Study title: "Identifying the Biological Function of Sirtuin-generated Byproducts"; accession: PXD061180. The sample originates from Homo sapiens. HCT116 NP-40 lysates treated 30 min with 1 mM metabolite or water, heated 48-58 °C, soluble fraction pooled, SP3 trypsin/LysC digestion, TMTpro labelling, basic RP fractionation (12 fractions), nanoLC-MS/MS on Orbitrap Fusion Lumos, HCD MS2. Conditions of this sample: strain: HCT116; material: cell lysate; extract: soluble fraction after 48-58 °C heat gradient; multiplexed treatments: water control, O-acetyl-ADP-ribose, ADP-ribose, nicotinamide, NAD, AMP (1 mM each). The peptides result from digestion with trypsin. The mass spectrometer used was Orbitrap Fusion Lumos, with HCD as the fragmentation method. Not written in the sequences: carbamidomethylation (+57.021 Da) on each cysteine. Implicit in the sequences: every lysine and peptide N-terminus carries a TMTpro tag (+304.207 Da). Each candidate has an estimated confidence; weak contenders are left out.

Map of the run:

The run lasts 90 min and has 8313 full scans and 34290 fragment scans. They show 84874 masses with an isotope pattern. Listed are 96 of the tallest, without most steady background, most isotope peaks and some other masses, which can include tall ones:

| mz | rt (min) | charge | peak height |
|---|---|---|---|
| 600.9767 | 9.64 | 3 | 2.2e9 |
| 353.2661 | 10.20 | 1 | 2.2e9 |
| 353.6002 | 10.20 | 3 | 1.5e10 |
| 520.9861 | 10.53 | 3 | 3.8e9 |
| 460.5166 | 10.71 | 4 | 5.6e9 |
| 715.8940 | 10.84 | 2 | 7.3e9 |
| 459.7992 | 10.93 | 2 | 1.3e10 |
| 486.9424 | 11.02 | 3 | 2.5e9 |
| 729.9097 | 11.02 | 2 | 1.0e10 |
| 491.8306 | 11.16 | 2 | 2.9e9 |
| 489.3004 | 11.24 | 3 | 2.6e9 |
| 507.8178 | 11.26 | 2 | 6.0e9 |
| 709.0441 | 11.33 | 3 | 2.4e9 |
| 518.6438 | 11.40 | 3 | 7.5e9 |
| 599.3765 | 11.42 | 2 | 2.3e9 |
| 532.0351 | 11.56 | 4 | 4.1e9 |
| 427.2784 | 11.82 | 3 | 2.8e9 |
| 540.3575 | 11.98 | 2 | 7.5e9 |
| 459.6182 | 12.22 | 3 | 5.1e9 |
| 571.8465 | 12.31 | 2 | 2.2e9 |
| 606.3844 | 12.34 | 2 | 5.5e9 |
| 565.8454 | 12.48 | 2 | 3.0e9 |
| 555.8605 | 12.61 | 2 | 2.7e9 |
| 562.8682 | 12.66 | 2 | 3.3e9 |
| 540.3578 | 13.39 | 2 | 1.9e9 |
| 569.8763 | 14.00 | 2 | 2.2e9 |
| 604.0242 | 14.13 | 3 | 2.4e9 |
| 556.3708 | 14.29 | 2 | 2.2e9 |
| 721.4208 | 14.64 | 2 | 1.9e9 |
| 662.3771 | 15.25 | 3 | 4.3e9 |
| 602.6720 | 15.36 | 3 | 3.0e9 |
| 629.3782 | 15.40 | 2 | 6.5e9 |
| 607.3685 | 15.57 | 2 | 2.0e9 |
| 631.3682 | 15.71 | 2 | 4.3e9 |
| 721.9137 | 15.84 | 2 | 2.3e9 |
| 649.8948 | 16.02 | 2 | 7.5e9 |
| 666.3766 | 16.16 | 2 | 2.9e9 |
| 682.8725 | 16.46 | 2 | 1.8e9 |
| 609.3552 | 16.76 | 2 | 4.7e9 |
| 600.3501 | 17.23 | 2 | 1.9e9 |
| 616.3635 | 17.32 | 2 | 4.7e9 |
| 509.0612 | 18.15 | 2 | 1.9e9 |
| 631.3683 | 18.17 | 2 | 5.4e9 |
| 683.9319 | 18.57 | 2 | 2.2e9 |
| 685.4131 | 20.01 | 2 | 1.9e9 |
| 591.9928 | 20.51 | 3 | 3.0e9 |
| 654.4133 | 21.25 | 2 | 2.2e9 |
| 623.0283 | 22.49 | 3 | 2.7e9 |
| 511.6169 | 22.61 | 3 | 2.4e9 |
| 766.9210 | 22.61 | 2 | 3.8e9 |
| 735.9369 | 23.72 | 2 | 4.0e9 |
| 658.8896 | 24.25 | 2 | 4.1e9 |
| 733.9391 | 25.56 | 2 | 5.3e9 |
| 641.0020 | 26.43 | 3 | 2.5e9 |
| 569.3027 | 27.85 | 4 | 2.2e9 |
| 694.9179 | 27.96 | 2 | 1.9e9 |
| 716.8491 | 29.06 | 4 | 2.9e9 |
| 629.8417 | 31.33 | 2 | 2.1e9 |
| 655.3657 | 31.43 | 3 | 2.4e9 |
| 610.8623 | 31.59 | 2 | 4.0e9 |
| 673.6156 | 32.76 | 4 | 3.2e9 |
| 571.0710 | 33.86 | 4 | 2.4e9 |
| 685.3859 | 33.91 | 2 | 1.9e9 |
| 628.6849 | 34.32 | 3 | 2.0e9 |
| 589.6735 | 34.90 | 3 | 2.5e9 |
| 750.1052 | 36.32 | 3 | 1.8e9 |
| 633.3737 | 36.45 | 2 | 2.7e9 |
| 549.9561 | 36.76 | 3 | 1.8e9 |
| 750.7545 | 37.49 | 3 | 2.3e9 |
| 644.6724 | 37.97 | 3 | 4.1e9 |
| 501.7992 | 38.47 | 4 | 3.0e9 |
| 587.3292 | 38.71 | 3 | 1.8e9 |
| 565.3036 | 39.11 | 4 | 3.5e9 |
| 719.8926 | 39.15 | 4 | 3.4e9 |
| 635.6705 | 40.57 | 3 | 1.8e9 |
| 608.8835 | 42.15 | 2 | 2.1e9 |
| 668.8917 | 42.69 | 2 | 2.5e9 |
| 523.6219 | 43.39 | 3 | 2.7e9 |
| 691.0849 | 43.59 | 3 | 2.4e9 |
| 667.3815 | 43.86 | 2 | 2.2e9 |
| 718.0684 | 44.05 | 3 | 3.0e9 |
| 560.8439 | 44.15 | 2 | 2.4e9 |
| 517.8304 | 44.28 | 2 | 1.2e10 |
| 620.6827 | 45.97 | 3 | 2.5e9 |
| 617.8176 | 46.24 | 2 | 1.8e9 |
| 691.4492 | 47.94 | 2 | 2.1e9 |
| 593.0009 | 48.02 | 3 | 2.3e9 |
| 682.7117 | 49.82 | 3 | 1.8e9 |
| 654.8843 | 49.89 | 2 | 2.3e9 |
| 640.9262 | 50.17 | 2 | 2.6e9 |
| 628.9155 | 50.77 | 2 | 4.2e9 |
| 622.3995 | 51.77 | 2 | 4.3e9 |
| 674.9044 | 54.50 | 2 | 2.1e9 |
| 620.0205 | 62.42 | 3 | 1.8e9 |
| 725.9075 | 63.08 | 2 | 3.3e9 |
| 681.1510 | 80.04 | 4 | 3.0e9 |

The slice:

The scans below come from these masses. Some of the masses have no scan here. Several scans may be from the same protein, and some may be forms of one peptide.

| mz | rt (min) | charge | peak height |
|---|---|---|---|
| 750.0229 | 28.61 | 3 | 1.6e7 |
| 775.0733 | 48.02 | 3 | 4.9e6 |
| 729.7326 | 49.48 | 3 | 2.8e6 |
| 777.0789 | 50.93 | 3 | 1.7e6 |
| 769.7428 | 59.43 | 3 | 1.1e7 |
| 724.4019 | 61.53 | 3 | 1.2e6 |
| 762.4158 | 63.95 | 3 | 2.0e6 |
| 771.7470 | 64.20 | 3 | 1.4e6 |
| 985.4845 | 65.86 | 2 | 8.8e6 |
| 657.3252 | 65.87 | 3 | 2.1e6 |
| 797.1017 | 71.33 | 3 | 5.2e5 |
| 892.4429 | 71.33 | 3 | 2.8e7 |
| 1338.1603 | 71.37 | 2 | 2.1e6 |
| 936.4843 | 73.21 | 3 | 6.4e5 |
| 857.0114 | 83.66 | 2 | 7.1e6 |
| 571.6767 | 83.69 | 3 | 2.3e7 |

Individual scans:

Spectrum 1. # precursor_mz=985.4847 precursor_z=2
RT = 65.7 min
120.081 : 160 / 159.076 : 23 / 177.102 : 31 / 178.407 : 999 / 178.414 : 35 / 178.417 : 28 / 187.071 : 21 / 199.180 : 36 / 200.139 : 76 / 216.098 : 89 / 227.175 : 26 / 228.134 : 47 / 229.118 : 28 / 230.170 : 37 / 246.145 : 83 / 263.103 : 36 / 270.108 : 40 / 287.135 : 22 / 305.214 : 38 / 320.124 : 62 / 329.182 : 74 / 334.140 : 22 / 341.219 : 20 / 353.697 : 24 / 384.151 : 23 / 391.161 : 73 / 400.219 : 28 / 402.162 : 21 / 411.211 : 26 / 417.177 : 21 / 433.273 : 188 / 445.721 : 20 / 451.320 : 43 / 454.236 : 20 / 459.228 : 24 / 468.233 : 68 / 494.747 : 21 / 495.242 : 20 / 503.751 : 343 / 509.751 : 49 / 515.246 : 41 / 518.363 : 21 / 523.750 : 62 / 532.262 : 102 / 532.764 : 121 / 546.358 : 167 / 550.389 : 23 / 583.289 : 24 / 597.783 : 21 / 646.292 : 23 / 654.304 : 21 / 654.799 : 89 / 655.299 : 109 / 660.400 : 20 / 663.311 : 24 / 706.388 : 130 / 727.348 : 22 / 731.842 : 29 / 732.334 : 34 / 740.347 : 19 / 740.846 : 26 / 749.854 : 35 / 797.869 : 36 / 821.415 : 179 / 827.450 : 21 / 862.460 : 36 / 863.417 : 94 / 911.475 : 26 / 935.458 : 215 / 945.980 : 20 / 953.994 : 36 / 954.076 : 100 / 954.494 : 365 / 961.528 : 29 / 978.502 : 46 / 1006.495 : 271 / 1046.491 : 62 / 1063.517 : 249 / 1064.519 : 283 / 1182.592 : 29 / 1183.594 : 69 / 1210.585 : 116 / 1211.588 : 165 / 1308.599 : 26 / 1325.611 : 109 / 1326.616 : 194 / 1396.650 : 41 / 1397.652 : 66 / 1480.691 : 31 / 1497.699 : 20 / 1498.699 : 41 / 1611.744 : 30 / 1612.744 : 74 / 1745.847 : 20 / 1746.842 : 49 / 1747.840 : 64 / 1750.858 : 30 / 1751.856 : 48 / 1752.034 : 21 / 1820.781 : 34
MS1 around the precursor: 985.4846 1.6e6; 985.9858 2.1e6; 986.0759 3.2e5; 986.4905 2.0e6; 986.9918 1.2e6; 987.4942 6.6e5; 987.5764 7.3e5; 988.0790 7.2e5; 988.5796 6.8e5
Top hit: QLCDNAGFDATNILN (0.99)
From: T-complex protein 1 subunit eta (CCT7, Q99832)
Peak labels:
120.081  immonium F
228.134  y2-18
229.118  y2-17
246.145  y2
287.135  int. ATN
305.214  tag ion
320.124  int. GFD
329.182  int. TNI
334.140  int. FDA
341.219  y3-18
391.161  int. AGFD
400.219  int. ATNI
402.162  int. DATN
433.273  b1
518.363  a2
546.358  b2
706.388  b3
821.415  b4
935.458  b5
978.502  a6
1006.495  b6
1046.491  b7-17
1063.517  b7
1064.519  b7 M+1
1182.592  a8
1210.585  b8
1211.588  b8 M+1
1325.611  b9
1396.650  b10
1397.652  b10 M+1
1497.699  b11
1611.744  b12

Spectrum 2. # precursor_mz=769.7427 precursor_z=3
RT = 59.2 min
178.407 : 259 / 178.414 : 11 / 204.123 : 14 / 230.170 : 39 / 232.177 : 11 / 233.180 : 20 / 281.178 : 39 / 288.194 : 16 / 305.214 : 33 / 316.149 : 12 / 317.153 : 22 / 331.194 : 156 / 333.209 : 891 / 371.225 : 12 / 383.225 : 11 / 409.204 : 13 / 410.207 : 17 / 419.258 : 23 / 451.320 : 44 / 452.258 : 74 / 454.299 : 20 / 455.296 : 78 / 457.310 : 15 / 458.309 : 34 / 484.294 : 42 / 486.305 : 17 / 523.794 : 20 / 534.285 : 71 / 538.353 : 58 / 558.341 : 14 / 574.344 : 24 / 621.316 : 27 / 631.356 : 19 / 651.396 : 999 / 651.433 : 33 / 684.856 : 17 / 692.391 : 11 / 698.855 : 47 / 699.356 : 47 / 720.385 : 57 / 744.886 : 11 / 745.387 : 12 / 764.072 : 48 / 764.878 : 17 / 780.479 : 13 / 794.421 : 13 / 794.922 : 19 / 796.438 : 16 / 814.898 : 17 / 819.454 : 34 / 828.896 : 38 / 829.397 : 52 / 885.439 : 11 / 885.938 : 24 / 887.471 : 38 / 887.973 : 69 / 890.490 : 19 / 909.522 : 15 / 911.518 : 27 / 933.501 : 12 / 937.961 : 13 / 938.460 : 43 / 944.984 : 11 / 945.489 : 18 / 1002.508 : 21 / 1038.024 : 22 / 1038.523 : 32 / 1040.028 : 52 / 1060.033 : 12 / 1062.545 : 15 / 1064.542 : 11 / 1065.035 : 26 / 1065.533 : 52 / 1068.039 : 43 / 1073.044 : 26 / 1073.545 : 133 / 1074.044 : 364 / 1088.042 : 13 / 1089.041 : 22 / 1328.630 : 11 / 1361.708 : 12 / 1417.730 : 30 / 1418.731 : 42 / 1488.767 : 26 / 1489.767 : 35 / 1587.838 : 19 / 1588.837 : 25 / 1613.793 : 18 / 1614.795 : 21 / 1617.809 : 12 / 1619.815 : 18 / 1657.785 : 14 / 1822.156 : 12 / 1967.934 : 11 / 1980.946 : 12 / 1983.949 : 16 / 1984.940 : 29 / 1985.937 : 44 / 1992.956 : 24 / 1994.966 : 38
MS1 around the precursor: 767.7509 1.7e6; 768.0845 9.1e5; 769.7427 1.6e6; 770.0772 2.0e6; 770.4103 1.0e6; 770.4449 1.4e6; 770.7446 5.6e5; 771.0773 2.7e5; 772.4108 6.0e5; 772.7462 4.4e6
Top hit: NDSVVAGGGAIEMELSK with a sodium ion in place of a proton (+21.982 Da) (unlocalised) (0.40) or none of these (0.60)
From: T-complex protein 1 subunit eta (CCT7, Q99832), if the peptide is right
Peak labels:
305.214  tag ion
419.258  b1
451.320  y1
534.285  b2
538.353  y2
621.316  b3
651.433  y3
692.391  a4
720.385  b4
744.886  y12(2+)
745.387  y12(2+) M+1
764.072  precursor-17(3+)
780.479  y4
794.421  y13(2+)
794.922  y13(2+) M+1
819.454  b5
887.471  y15(2+)
887.973  y15(2+) M+1
890.490  b6
911.518  y5
944.984  y16(2+)
945.489  y16(2+) M+1
1062.545  y6
1417.730  y11
1418.731  y11 M+1
1488.767  y12
1489.767  y12 M+1
1587.838  y13
1588.837  y13 M+1

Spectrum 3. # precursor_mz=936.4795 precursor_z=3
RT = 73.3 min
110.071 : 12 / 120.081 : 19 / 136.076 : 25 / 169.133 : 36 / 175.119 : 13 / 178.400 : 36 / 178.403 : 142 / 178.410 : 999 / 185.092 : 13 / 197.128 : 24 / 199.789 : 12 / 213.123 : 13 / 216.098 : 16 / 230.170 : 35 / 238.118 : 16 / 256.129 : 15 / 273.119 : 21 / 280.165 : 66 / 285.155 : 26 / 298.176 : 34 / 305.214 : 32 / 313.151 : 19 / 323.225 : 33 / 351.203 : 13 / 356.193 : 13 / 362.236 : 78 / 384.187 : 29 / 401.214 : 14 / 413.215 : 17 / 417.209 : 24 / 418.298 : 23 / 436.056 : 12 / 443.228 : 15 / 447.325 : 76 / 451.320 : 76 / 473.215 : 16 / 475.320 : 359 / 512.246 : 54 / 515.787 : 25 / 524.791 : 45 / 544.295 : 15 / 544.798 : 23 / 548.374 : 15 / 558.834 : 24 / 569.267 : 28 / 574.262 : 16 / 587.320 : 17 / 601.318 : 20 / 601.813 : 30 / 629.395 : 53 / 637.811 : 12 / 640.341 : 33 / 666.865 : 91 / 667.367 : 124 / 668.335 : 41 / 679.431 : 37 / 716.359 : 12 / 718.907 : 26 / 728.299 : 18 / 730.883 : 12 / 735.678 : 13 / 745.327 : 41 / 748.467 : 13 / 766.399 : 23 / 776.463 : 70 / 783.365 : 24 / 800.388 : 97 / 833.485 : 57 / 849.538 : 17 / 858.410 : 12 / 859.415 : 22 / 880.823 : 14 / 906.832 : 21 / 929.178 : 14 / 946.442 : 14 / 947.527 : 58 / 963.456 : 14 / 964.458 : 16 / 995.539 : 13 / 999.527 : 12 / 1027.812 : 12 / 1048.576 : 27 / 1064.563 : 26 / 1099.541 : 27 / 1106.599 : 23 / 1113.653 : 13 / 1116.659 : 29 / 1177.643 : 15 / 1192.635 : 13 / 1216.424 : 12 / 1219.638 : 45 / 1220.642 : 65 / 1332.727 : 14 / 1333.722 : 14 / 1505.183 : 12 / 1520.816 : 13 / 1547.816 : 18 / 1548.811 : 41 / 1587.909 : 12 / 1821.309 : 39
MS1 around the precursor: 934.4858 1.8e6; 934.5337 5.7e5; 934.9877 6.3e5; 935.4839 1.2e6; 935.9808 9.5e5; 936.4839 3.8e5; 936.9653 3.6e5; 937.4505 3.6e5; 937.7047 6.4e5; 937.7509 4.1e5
Top hit: GIPGFGNTGNISGAPVTYPSAGAQGVN (0.99)
From: ATP-dependent RNA helicase DDX42 (DDX42, Q86XP3)
Peak labels:
120.081  immonium F
136.076  immonium Y
216.098  int. SGA
238.118  int. PSA-18
256.129  int. PSA
273.119  int. GNT
280.165  int. PVT-18
285.155  int. GNI
298.176  int. PVT
305.214  tag ion
313.151  int. SGAP
356.193  int. AQGV
362.236  b1
384.187  int. PSAGA
417.209  y4
447.325  a2
473.215  int. PGFGN
475.320  b2
512.246  int. PSAGAQ
574.262  int. PGFGNT
629.395  b4
748.467  a5
776.463  b5
783.365  y9-17
800.388  y9
833.485  b6
947.527  b7
963.456  y10
964.458  y10 M+1
1048.576  b8
1219.638  b10
1220.642  b10 M+1
1332.727  b11
1333.722  b11 M+1
1547.816  b14

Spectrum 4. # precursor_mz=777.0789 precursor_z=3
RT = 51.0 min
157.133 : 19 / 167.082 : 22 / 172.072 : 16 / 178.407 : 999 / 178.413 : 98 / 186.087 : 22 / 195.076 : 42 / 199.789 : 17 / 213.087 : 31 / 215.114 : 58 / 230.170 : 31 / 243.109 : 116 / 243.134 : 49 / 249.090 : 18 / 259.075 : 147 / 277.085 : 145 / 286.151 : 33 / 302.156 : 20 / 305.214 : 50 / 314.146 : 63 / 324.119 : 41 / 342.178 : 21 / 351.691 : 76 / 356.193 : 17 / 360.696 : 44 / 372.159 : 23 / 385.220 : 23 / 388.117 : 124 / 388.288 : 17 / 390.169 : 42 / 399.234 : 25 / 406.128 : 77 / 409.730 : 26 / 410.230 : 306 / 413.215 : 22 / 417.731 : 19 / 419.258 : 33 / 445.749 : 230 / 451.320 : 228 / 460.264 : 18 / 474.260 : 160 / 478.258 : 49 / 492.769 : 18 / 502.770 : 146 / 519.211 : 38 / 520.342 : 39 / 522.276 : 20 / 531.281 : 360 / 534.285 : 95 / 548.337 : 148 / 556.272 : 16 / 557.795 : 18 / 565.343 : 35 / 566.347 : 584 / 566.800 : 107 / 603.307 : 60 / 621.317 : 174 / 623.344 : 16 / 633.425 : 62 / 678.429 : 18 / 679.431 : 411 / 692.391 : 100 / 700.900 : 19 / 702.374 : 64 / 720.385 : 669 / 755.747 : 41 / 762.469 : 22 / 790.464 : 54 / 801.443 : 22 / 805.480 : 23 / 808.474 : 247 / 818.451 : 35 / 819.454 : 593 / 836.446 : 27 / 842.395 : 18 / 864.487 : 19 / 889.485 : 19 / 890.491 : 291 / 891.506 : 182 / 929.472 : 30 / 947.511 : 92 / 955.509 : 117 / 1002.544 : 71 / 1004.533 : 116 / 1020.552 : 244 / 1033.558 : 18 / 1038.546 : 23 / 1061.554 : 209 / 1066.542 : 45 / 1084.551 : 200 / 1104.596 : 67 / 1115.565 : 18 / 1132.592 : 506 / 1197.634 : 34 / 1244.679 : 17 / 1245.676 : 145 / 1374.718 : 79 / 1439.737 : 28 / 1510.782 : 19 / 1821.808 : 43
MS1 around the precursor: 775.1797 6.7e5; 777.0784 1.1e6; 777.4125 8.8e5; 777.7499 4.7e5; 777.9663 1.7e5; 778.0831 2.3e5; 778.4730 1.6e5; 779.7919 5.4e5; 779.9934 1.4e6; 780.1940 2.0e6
Top hit: NDSVVAGGGAIEM[Oxidation]ELS[Formyl]K (0.90)
From: T-complex protein 1 subunit eta (CCT7, Q99832)
Peak labels:
172.072  int. GGG
186.087  int. AGG
243.109  int. AGGG
243.134  int. IE
249.090  int. EM[Oxidation]-28
259.075  int. EM[Oxidation]-18
277.085  int. EM[Oxidation]
305.214  tag ion
372.159  int. IEM[Oxidation]-18
388.117  int. EM[Oxidation]E-18
390.169  int. IEM[Oxidation]
406.128  int. EM[Oxidation]E
419.258  b1
451.320  y1
478.258  y5(2+)
519.211  int. IEM[Oxidation]E
534.285  b2
548.337  y2-18
566.347  y2
603.307  b3-18
621.317  b3
679.431  y3
692.391  a4
702.374  b4-18
720.385  b4
755.747  precursor-64(3+)
790.464  y4-18
801.443  b5-18
808.474  y4
819.454  b5
890.491  b6
891.506  y5-64
947.511  b7
955.509  y5
1004.533  b8
1020.552  y6-64
1033.558  a9
1061.554  b9
1066.542  y6-18
1084.551  y6
1104.596  a10
1115.565  b10-17
1132.592  b10
1197.634  y7
1245.676  b11
1374.718  b12
1439.737  y11
1510.782  y12

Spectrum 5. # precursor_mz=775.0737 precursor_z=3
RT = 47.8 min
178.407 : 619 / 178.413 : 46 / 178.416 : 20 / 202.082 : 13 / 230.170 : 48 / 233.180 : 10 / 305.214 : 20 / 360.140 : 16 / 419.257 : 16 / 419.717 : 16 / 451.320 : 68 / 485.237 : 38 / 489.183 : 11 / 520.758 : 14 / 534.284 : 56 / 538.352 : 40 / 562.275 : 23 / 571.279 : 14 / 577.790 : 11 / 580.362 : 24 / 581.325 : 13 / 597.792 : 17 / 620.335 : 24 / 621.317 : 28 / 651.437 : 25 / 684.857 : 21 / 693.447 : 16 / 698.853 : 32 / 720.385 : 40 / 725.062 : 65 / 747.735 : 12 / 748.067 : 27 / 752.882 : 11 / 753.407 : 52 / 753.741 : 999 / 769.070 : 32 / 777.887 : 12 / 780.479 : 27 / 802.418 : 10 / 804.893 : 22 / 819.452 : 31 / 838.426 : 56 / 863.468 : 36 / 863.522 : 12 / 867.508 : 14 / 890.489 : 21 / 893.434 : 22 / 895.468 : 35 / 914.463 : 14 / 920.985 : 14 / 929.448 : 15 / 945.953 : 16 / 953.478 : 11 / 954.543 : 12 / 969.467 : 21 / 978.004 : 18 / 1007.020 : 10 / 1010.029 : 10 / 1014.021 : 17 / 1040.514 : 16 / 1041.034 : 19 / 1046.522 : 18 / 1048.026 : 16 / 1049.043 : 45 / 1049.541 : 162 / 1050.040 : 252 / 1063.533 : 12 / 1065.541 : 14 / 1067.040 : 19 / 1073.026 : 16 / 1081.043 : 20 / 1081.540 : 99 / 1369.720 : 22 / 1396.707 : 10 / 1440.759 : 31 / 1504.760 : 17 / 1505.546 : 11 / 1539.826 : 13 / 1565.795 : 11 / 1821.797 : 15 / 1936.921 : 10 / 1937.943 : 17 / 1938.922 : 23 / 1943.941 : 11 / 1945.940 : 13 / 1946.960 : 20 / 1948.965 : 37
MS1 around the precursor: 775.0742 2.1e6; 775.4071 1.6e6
Top hit: NDSVVAGGGAIEM[Oxidation]ELSK plus a sodium ion in place of a proton (+21.982 Da), site not determined (0.40) or none of these (0.60)
From: T-complex protein 1 subunit eta (CCT7, Q99832), if the peptide is right
Peak labels:
305.214  tag ion
419.257  b1
451.320  y1
534.284  b2
538.352  y2
621.317  b3
651.437  y3
720.385  b4
752.882  y12(2+)
753.741  precursor-64(3+)
769.070  precursor-18(3+)
780.479  y4
802.418  y13(2+)
819.452  b5
863.468  y15-64(2+)
890.489  b6
895.468  y15(2+)
1369.720  y11-64
1396.707  b12
1440.759  y12-64
1504.760  y12
1539.826  y13-64

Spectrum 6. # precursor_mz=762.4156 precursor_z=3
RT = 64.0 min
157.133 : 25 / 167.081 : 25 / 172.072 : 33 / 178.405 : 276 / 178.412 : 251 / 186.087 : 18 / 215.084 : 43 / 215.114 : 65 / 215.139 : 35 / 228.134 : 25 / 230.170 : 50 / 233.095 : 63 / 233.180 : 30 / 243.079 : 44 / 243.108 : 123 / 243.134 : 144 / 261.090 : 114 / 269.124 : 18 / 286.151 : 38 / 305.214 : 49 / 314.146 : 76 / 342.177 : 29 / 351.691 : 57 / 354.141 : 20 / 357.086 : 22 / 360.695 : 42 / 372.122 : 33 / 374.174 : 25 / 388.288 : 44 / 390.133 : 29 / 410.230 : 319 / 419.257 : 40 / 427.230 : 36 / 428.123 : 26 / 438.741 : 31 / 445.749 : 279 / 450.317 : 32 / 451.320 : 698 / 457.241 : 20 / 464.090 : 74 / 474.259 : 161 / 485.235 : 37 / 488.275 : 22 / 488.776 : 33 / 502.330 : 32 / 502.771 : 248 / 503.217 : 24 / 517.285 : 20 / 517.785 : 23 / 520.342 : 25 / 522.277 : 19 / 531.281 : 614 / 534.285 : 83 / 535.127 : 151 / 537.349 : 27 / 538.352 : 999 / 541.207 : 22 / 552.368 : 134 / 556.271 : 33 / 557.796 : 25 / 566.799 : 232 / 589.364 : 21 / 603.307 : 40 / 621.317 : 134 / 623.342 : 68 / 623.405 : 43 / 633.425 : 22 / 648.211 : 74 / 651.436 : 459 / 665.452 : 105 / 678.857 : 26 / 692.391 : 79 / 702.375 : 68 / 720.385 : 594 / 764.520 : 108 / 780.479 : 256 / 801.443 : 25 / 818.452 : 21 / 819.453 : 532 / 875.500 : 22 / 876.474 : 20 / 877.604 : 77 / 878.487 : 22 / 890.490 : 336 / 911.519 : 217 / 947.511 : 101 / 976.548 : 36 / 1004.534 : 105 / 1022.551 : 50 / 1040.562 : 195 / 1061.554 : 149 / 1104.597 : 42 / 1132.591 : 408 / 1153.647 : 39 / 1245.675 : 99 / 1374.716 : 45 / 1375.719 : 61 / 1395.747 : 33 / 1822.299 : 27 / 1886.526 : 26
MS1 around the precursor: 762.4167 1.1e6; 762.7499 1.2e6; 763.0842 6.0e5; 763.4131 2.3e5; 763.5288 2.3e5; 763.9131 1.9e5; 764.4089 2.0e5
Relative to scan 4, this peptide measures about 43.99 Da lighter. The peaks in common include scan 4's b6, b7, b8, b9, b10, b11, b12 and y1. Moved by the same mass: scan 4's y5 to 911.519, y6 to 1040.562, y7 to 1153.647, y11 to 1395.747.
Top hit: NDSVVAGGGAIEMELSK (0.99)
From: T-complex protein 1 subunit eta (CCT7, Q99832)
Peak labels:
172.072  int. GGG
186.087  int. AGG
215.139  int. IE-28
228.134  int. VAG
233.095  int. EM-28
243.079  int. EM-18
243.108  int. AGGG
243.134  int. IE
261.090  int. EM
305.214  tag ion
372.122  int. EME-18
374.174  int. IEM
390.133  int. EME
419.257  b1
451.320  y1
503.217  int. IEME
520.342  y2-18
534.285  b2
538.352  y2
603.307  b3-18
621.317  b3
633.425  y3-18
651.436  y3
692.391  a4
702.375  b4-18
720.385  b4
780.479  y4
801.443  b5-18
819.453  b5
876.474  y15(2+)
890.490  b6
911.519  y5
947.511  b7
1004.534  b8
1022.551  y6-18
1040.562  y6
1061.554  b9
1104.597  a10
1132.591  b10
1153.647  y7
1245.675  b11
1374.716  b12
1375.719  b12 M+1
1395.747  y11

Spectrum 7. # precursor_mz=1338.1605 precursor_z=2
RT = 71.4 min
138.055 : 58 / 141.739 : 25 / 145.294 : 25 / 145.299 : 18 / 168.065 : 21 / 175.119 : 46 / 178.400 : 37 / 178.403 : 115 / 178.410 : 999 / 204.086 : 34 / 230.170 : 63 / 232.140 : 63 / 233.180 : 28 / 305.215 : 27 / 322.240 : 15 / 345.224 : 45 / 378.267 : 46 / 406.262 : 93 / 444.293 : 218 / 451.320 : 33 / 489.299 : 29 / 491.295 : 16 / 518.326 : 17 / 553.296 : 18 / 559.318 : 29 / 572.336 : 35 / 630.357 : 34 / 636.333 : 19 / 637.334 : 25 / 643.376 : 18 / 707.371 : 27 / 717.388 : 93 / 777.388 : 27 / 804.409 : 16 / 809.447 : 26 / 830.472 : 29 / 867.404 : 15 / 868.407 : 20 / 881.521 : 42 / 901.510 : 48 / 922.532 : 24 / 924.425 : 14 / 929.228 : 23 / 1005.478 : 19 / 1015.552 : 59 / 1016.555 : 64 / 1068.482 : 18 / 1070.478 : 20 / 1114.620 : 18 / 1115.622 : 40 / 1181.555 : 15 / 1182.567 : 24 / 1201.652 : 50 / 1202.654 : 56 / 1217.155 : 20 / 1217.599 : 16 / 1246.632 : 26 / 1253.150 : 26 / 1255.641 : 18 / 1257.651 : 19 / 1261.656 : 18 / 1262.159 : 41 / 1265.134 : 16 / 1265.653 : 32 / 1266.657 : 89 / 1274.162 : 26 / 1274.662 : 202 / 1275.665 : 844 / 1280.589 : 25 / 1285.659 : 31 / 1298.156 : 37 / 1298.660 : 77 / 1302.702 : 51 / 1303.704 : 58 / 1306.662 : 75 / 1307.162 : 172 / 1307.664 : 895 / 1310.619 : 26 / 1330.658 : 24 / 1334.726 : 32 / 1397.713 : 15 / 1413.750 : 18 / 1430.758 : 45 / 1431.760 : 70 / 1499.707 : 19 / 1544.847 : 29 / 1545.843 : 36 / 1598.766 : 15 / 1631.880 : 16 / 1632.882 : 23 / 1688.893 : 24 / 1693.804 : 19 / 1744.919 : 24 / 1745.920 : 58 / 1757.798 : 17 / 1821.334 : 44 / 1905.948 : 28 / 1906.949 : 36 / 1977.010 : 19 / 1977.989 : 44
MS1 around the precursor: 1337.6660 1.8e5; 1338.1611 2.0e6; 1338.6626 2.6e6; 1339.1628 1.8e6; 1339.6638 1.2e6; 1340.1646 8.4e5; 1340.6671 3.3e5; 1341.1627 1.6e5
Top hit: TM[Oxidation]M[Oxidation]ACGGSIQTSVNALSADVLGR (0.99)
From: T-complex protein 1 subunit eta (CCT7, Q99832)
Peak labels:
175.119  y1
232.140  y2
305.215  tag ion
345.224  y3
378.267  a1
406.262  b1
444.293  y4
489.299  b2-64
553.296  b2
559.318  y5
630.357  y6
636.333  b3-64
707.371  y14-17(2+)
717.388  y7
830.472  y8
867.404  b5-64
901.510  y9
924.425  b6-64
1015.552  y10
1016.555  y10 M+1
1068.482  b8-64
1114.620  y11
1181.555  b9-64
1201.652  y12
1202.654  y12 M+1
1302.702  y13
1303.704  y13 M+1
1430.758  y14
1431.760  y14 M+1
1744.919  y18

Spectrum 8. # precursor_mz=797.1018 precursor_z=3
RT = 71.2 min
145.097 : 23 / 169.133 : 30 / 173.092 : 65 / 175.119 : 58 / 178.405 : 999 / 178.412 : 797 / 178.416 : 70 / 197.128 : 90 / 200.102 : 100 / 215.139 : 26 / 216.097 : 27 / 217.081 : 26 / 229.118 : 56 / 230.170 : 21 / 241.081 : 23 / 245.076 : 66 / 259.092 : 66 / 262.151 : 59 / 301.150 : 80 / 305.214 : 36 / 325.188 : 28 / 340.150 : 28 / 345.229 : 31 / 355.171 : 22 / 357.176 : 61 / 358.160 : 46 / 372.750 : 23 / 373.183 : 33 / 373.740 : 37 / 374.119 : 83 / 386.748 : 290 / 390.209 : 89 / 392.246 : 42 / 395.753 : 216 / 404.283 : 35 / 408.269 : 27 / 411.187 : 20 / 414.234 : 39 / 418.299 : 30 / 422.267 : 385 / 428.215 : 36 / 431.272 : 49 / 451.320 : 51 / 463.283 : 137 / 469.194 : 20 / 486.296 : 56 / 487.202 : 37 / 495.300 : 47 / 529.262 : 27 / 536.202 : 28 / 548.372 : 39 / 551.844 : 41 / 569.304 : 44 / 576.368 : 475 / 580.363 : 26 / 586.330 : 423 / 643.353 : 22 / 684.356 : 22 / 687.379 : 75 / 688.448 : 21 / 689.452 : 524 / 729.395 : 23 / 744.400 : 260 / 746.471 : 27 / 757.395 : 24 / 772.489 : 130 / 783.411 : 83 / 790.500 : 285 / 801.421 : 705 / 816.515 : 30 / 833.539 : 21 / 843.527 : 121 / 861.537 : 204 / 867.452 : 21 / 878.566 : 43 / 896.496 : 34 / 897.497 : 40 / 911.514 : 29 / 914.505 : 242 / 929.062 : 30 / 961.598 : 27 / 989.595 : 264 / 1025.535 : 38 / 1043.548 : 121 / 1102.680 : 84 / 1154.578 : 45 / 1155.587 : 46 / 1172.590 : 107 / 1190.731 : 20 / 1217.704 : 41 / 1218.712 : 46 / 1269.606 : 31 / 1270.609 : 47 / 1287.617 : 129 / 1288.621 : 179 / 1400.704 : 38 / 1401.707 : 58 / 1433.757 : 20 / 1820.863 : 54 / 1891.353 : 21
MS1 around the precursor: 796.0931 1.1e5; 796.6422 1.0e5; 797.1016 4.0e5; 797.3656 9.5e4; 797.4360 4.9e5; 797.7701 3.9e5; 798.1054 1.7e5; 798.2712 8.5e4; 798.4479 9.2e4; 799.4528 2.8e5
Top hit: SAILTAQLDEELGGTPVQSR (0.99)
From: Gelsolin (GSN, P06396)
Peak labels:
145.097  int. TA-28
169.133  int. PV-28
173.092  int. TA
175.119  y1
197.128  int. PV
200.102  int. AQ
215.139  int. LT
216.097  int. QS
217.081  int. DE-28
229.118  int. LD
241.081  int. EE-18
245.076  int. DE
259.092  int. EE
262.151  y2
301.150  int. TAQ
305.214  tag ion
325.188  int. PVQ
340.150  int. LDE-18
357.176  int. QLD
358.160  int. LDE
373.183  y3-17
374.119  int. DEE
390.209  y3
392.246  b1
414.234  int. LTAQ
428.215  int. AQLD
463.283  b2
487.202  int. LDEE
548.372  a3
569.304  y5-17
576.368  b3
586.330  y5
687.379  y6
689.452  b4
744.400  y7
772.489  b5-18
783.411  y8-18
790.500  b5
801.421  y8
833.539  a6
843.527  b6-18
861.537  b6
896.496  y9-18
914.505  y9
961.598  a7
989.595  b7
1025.535  y10-18
1043.548  y10
1102.680  b8
1154.578  y11-18
1155.587  y11-18 M+1
1172.590  y11
1217.704  b9
1218.712  b9 M+1
1269.606  y12-18
1270.609  y12-18 M+1
1287.617  y12
1288.621  y12 M+1
1400.704  y13
1401.707  y13 M+1

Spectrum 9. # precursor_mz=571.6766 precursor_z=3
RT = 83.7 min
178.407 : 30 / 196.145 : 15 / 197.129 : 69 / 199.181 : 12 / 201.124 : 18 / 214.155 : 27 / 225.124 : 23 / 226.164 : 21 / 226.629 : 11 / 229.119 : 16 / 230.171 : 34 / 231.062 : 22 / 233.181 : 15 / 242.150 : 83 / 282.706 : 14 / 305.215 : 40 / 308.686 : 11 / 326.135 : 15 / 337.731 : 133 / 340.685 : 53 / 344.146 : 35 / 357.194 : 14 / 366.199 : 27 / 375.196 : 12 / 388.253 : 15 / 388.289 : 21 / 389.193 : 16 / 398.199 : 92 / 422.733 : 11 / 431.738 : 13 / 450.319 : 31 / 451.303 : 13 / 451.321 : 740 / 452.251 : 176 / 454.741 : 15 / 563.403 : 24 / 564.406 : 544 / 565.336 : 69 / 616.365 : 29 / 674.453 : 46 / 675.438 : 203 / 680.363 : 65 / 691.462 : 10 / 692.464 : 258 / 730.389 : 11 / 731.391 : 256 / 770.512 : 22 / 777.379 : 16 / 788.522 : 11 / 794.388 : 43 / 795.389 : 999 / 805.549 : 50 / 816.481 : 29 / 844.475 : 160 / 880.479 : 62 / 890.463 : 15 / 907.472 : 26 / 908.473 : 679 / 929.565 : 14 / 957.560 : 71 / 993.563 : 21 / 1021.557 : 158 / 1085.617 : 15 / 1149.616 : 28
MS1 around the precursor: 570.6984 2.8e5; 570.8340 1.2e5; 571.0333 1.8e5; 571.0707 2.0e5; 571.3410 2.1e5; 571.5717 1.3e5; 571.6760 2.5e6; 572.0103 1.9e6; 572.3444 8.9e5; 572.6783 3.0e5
Top hit: M[Oxidation]LDDLLQLK (0.99)
From: T-complex protein 1 subunit eta (CCT7, Q99832)
Peak labels:
201.124  int. LD-28
214.155  int. LQ-28
226.164  y1(2+)
229.119  int. LD
231.062  int. DD
242.150  int. LQ
282.706  y2(2+)
305.215  tag ion
344.146  int. LDD
451.303  y5-17(2+)
451.321  y1
452.251  b1
564.406  y2
565.336  b2
616.365  b3-64
674.453  y3-18
675.438  y3-17
680.363  b3
692.464  y3
731.391  b4-64
777.379  b4-18
788.522  y4-17
795.389  b4
805.549  y4
844.475  b5-64
880.479  a5
890.463  b5-18
908.473  b5
957.560  b6-64
993.563  a6
1021.557  b6
1085.617  b7-64
1149.616  b7

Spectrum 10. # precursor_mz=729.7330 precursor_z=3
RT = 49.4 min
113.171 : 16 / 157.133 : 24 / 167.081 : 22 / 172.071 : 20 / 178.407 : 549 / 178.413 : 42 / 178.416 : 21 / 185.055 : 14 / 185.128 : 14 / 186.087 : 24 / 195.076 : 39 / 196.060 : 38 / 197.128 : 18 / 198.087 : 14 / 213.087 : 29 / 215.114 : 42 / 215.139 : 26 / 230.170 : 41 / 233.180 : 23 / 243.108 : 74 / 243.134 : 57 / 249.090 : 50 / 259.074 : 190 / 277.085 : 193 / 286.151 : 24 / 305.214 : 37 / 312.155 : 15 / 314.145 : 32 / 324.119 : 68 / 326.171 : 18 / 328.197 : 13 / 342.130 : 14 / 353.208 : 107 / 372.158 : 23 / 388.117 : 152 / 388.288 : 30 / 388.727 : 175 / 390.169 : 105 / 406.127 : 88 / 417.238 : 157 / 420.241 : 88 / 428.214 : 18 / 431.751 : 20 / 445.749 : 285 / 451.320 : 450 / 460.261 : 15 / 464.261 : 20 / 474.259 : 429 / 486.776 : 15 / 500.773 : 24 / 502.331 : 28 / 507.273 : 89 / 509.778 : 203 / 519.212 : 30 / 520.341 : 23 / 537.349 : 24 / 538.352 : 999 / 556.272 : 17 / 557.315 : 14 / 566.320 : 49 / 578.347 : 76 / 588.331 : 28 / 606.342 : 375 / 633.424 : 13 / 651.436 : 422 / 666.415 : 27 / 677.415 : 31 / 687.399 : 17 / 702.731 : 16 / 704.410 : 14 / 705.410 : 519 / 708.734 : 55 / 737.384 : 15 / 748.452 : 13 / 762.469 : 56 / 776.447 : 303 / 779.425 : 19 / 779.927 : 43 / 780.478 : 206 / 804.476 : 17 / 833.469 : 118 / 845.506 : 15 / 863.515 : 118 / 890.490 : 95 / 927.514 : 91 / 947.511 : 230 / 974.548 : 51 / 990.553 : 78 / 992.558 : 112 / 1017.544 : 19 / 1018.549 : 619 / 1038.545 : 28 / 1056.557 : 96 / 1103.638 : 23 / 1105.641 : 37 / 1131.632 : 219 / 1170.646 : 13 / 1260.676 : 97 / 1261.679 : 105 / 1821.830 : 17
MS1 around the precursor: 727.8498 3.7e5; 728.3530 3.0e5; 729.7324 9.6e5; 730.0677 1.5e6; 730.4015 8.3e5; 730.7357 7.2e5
Relative to scan 6, this peptide measures about 98.05 Da lighter. Recurring here: scan 6's y1, y2, y3 and y4.
Top hit: DSVVAGGGAIEM[Oxidation]ELSK (0.99)
From: T-complex protein 1 subunit eta (CCT7, Q99832)
Peak labels:
157.133  int. AI-28
172.071  int. GGG
185.128  int. AI
186.087  int. AGG
215.139  int. IE-28
243.108  int. AGGG
243.134  int. IE
249.090  int. EM[Oxidation]-28
259.074  int. EM[Oxidation]-18
277.085  int. EM[Oxidation]
305.214  tag ion
372.158  int. IEM[Oxidation]-18
388.117  int. EM[Oxidation]E-18
390.169  int. IEM[Oxidation]
406.127  int. EM[Oxidation]E
420.241  b1
451.320  y1
464.261  y5(2+)
507.273  b2
519.212  int. IEM[Oxidation]E
520.341  y2-18
538.352  y2
578.347  a3
588.331  b3-18
606.342  b3
633.424  y3-18
651.436  y3
677.415  a4
687.399  b4-18
705.410  b4
748.452  a5
762.469  y4-18
776.447  b5
780.478  y4
833.469  b6
863.515  y5-64
890.490  b7
927.514  y5
947.511  b8
990.553  a9
992.558  y6-64
1018.549  b9
1038.545  y6-18
1056.557  y6
1103.638  a10
1105.641  y7-64
1131.632  b10
1260.676  b11
1261.679  b11 M+1

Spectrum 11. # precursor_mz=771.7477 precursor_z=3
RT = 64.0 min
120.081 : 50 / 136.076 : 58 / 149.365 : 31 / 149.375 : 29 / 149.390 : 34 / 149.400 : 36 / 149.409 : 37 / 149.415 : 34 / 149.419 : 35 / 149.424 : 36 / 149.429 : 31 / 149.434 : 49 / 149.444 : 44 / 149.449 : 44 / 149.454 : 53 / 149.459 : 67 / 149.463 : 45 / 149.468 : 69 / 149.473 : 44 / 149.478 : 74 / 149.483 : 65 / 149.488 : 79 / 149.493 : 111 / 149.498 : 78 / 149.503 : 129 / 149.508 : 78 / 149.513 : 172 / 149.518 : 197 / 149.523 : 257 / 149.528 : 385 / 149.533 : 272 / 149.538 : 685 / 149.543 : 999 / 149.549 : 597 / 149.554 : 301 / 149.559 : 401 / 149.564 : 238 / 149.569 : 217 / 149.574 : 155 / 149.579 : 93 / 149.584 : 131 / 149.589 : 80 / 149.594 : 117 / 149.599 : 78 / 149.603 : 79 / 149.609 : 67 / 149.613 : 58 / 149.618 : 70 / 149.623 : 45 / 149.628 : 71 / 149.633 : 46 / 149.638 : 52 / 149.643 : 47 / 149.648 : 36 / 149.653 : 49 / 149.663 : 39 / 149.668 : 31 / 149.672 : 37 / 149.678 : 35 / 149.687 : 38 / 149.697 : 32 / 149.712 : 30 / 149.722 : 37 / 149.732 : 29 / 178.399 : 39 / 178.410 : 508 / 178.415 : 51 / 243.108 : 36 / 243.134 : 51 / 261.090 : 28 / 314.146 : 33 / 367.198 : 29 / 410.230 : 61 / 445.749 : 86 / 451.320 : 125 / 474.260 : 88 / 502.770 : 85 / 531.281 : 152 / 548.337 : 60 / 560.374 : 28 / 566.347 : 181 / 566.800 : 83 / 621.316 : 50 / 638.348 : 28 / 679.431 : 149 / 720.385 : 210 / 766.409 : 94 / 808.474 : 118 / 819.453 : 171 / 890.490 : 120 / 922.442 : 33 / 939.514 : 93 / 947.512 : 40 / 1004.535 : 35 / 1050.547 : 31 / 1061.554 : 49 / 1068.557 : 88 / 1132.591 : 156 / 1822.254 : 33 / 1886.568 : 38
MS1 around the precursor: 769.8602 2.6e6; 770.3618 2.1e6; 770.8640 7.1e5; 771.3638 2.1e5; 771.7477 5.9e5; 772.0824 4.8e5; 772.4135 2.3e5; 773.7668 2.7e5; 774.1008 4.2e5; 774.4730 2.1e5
Compared with scan 4, this peptide measures about 15.99 Da lighter. The peaks in common include scan 4's b7, b8, b9, b10, y1, y2, y3 and y4. Shifted by that mass: that scan's y5 to 939.514, y6 to 1068.557.
Top hit: NDSVVAGGGAIEMELS[Formyl]K (0.90)
From: T-complex protein 1 subunit eta (CCT7, Q99832)
Peak labels:
451.320  y1
548.337  y2-18
566.347  y2
621.316  b3
679.431  y3
720.385  b4
808.474  y4
819.453  b5
890.490  b6
939.514  y5
947.512  b7
1004.535  b8
1050.547  y6-18
1061.554  b9
1068.557  y6
1132.591  b10

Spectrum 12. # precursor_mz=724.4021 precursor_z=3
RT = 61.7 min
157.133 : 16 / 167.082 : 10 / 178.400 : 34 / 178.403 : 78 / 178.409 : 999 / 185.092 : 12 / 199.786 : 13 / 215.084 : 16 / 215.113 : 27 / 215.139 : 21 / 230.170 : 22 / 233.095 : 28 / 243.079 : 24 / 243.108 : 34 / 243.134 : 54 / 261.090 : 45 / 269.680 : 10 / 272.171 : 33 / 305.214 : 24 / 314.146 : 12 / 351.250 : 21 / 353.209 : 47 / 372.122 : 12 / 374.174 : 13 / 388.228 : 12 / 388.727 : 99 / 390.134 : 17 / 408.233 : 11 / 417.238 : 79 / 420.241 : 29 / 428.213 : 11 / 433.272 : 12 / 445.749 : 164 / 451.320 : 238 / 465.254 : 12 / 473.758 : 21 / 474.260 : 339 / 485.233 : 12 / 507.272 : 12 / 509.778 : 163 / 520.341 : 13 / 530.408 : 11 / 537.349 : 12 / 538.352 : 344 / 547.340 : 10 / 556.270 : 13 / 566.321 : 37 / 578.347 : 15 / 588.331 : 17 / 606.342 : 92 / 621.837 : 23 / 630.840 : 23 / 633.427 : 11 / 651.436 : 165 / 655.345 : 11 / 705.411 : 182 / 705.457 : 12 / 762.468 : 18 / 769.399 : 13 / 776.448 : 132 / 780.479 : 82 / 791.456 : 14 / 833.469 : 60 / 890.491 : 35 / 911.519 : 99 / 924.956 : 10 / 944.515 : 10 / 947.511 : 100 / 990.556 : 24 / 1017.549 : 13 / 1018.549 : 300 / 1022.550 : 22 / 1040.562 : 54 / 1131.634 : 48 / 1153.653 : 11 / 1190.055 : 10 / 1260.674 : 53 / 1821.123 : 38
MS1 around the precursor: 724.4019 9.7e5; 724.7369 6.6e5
Relative to scan 10, this peptide measures about 15.99 Da lighter. The peaks in common include scan 10's b8, b9, b10, b11, y1, y2, y3 and y4. Moved by the same mass: that scan's y5 to 911.519, y6 to 1040.562.
Top hit: DSVVAGGGAIEMELSK (0.99)
From: T-complex protein 1 subunit eta (CCT7, Q99832)
Peak labels:
215.139  int. IE-28
233.095  int. EM-28
243.079  int. EM-18
243.108  int. AGGG
243.134  int. IE
261.090  int. EM
269.680  y2(2+)
305.214  tag ion
372.122  int. EME-18
374.174  int. IEM
390.134  int. EME
420.241  b1
451.320  y1
507.272  b2
520.341  y2-18
538.352  y2
578.347  a3
588.331  b3-18
606.342  b3
633.427  y3-18
651.436  y3
705.411  b4
762.468  y4-18
776.448  b5
780.479  y4
833.469  b6
890.491  b7
911.519  y5
947.511  b8
990.556  a9
1018.549  b9
1022.550  y6-18
1040.562  y6
1131.634  b10
1153.653  y7
1260.674  b11

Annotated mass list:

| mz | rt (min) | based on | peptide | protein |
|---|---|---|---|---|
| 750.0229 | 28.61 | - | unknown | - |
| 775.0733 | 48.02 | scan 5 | NDSVVAGGGAIEM[Oxidation]ELSK with a sodium ion in place of a proton (+21.982 Da); the site is not settled (only a guess) | CCT7, if the peptide is right |
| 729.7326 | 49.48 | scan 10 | DSVVAGGGAIEM[Oxidation]ELSK | CCT7 |
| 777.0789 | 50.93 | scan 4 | NDSVVAGGGAIEM[Oxidation]ELS[Formyl]K | CCT7 |
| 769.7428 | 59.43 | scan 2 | NDSVVAGGGAIEMELSK plus a sodium ion in place of a proton (+21.982 Da), site not determined (only a guess) | CCT7, if the peptide is right |
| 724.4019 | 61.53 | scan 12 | DSVVAGGGAIEMELSK | CCT7 |
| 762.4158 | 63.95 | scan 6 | NDSVVAGGGAIEMELSK | CCT7 |
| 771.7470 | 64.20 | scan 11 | NDSVVAGGGAIEMELS[Formyl]K | CCT7 |
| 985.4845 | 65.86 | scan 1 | QLCDNAGFDATNILN | CCT7 |
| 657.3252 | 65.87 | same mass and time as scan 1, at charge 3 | QLCDNAGFDATNILN | CCT7 |
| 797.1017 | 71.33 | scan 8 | SAILTAQLDEELGGTPVQSR | GSN |
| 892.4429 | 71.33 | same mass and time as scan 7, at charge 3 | TM[Oxidation]M[Oxidation]ACGGSIQTSVNALSADVLGR | CCT7 |
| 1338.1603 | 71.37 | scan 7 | TM[Oxidation]M[Oxidation]ACGGSIQTSVNALSADVLGR | CCT7 |
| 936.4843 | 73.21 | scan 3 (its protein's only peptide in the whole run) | GIPGFGNTGNISGAPVTYPSAGAQGVN | DDX42 (rests on one peptide) |
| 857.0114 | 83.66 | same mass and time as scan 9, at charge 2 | M[Oxidation]LDDLLQLK | CCT7 |
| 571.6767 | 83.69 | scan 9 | M[Oxidation]LDDLLQLK | CCT7 |

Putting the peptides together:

- Scans 1, 4, 6, 7, 9, 10, 11 and 12: 5 peptides of T-complex protein 1 subunit eta (CCT7, Q99832). These scans cover residues 185-193, 322-344, 402-418 and 448-462 of its 543 residues. Scans 2 and 5 may belong here too.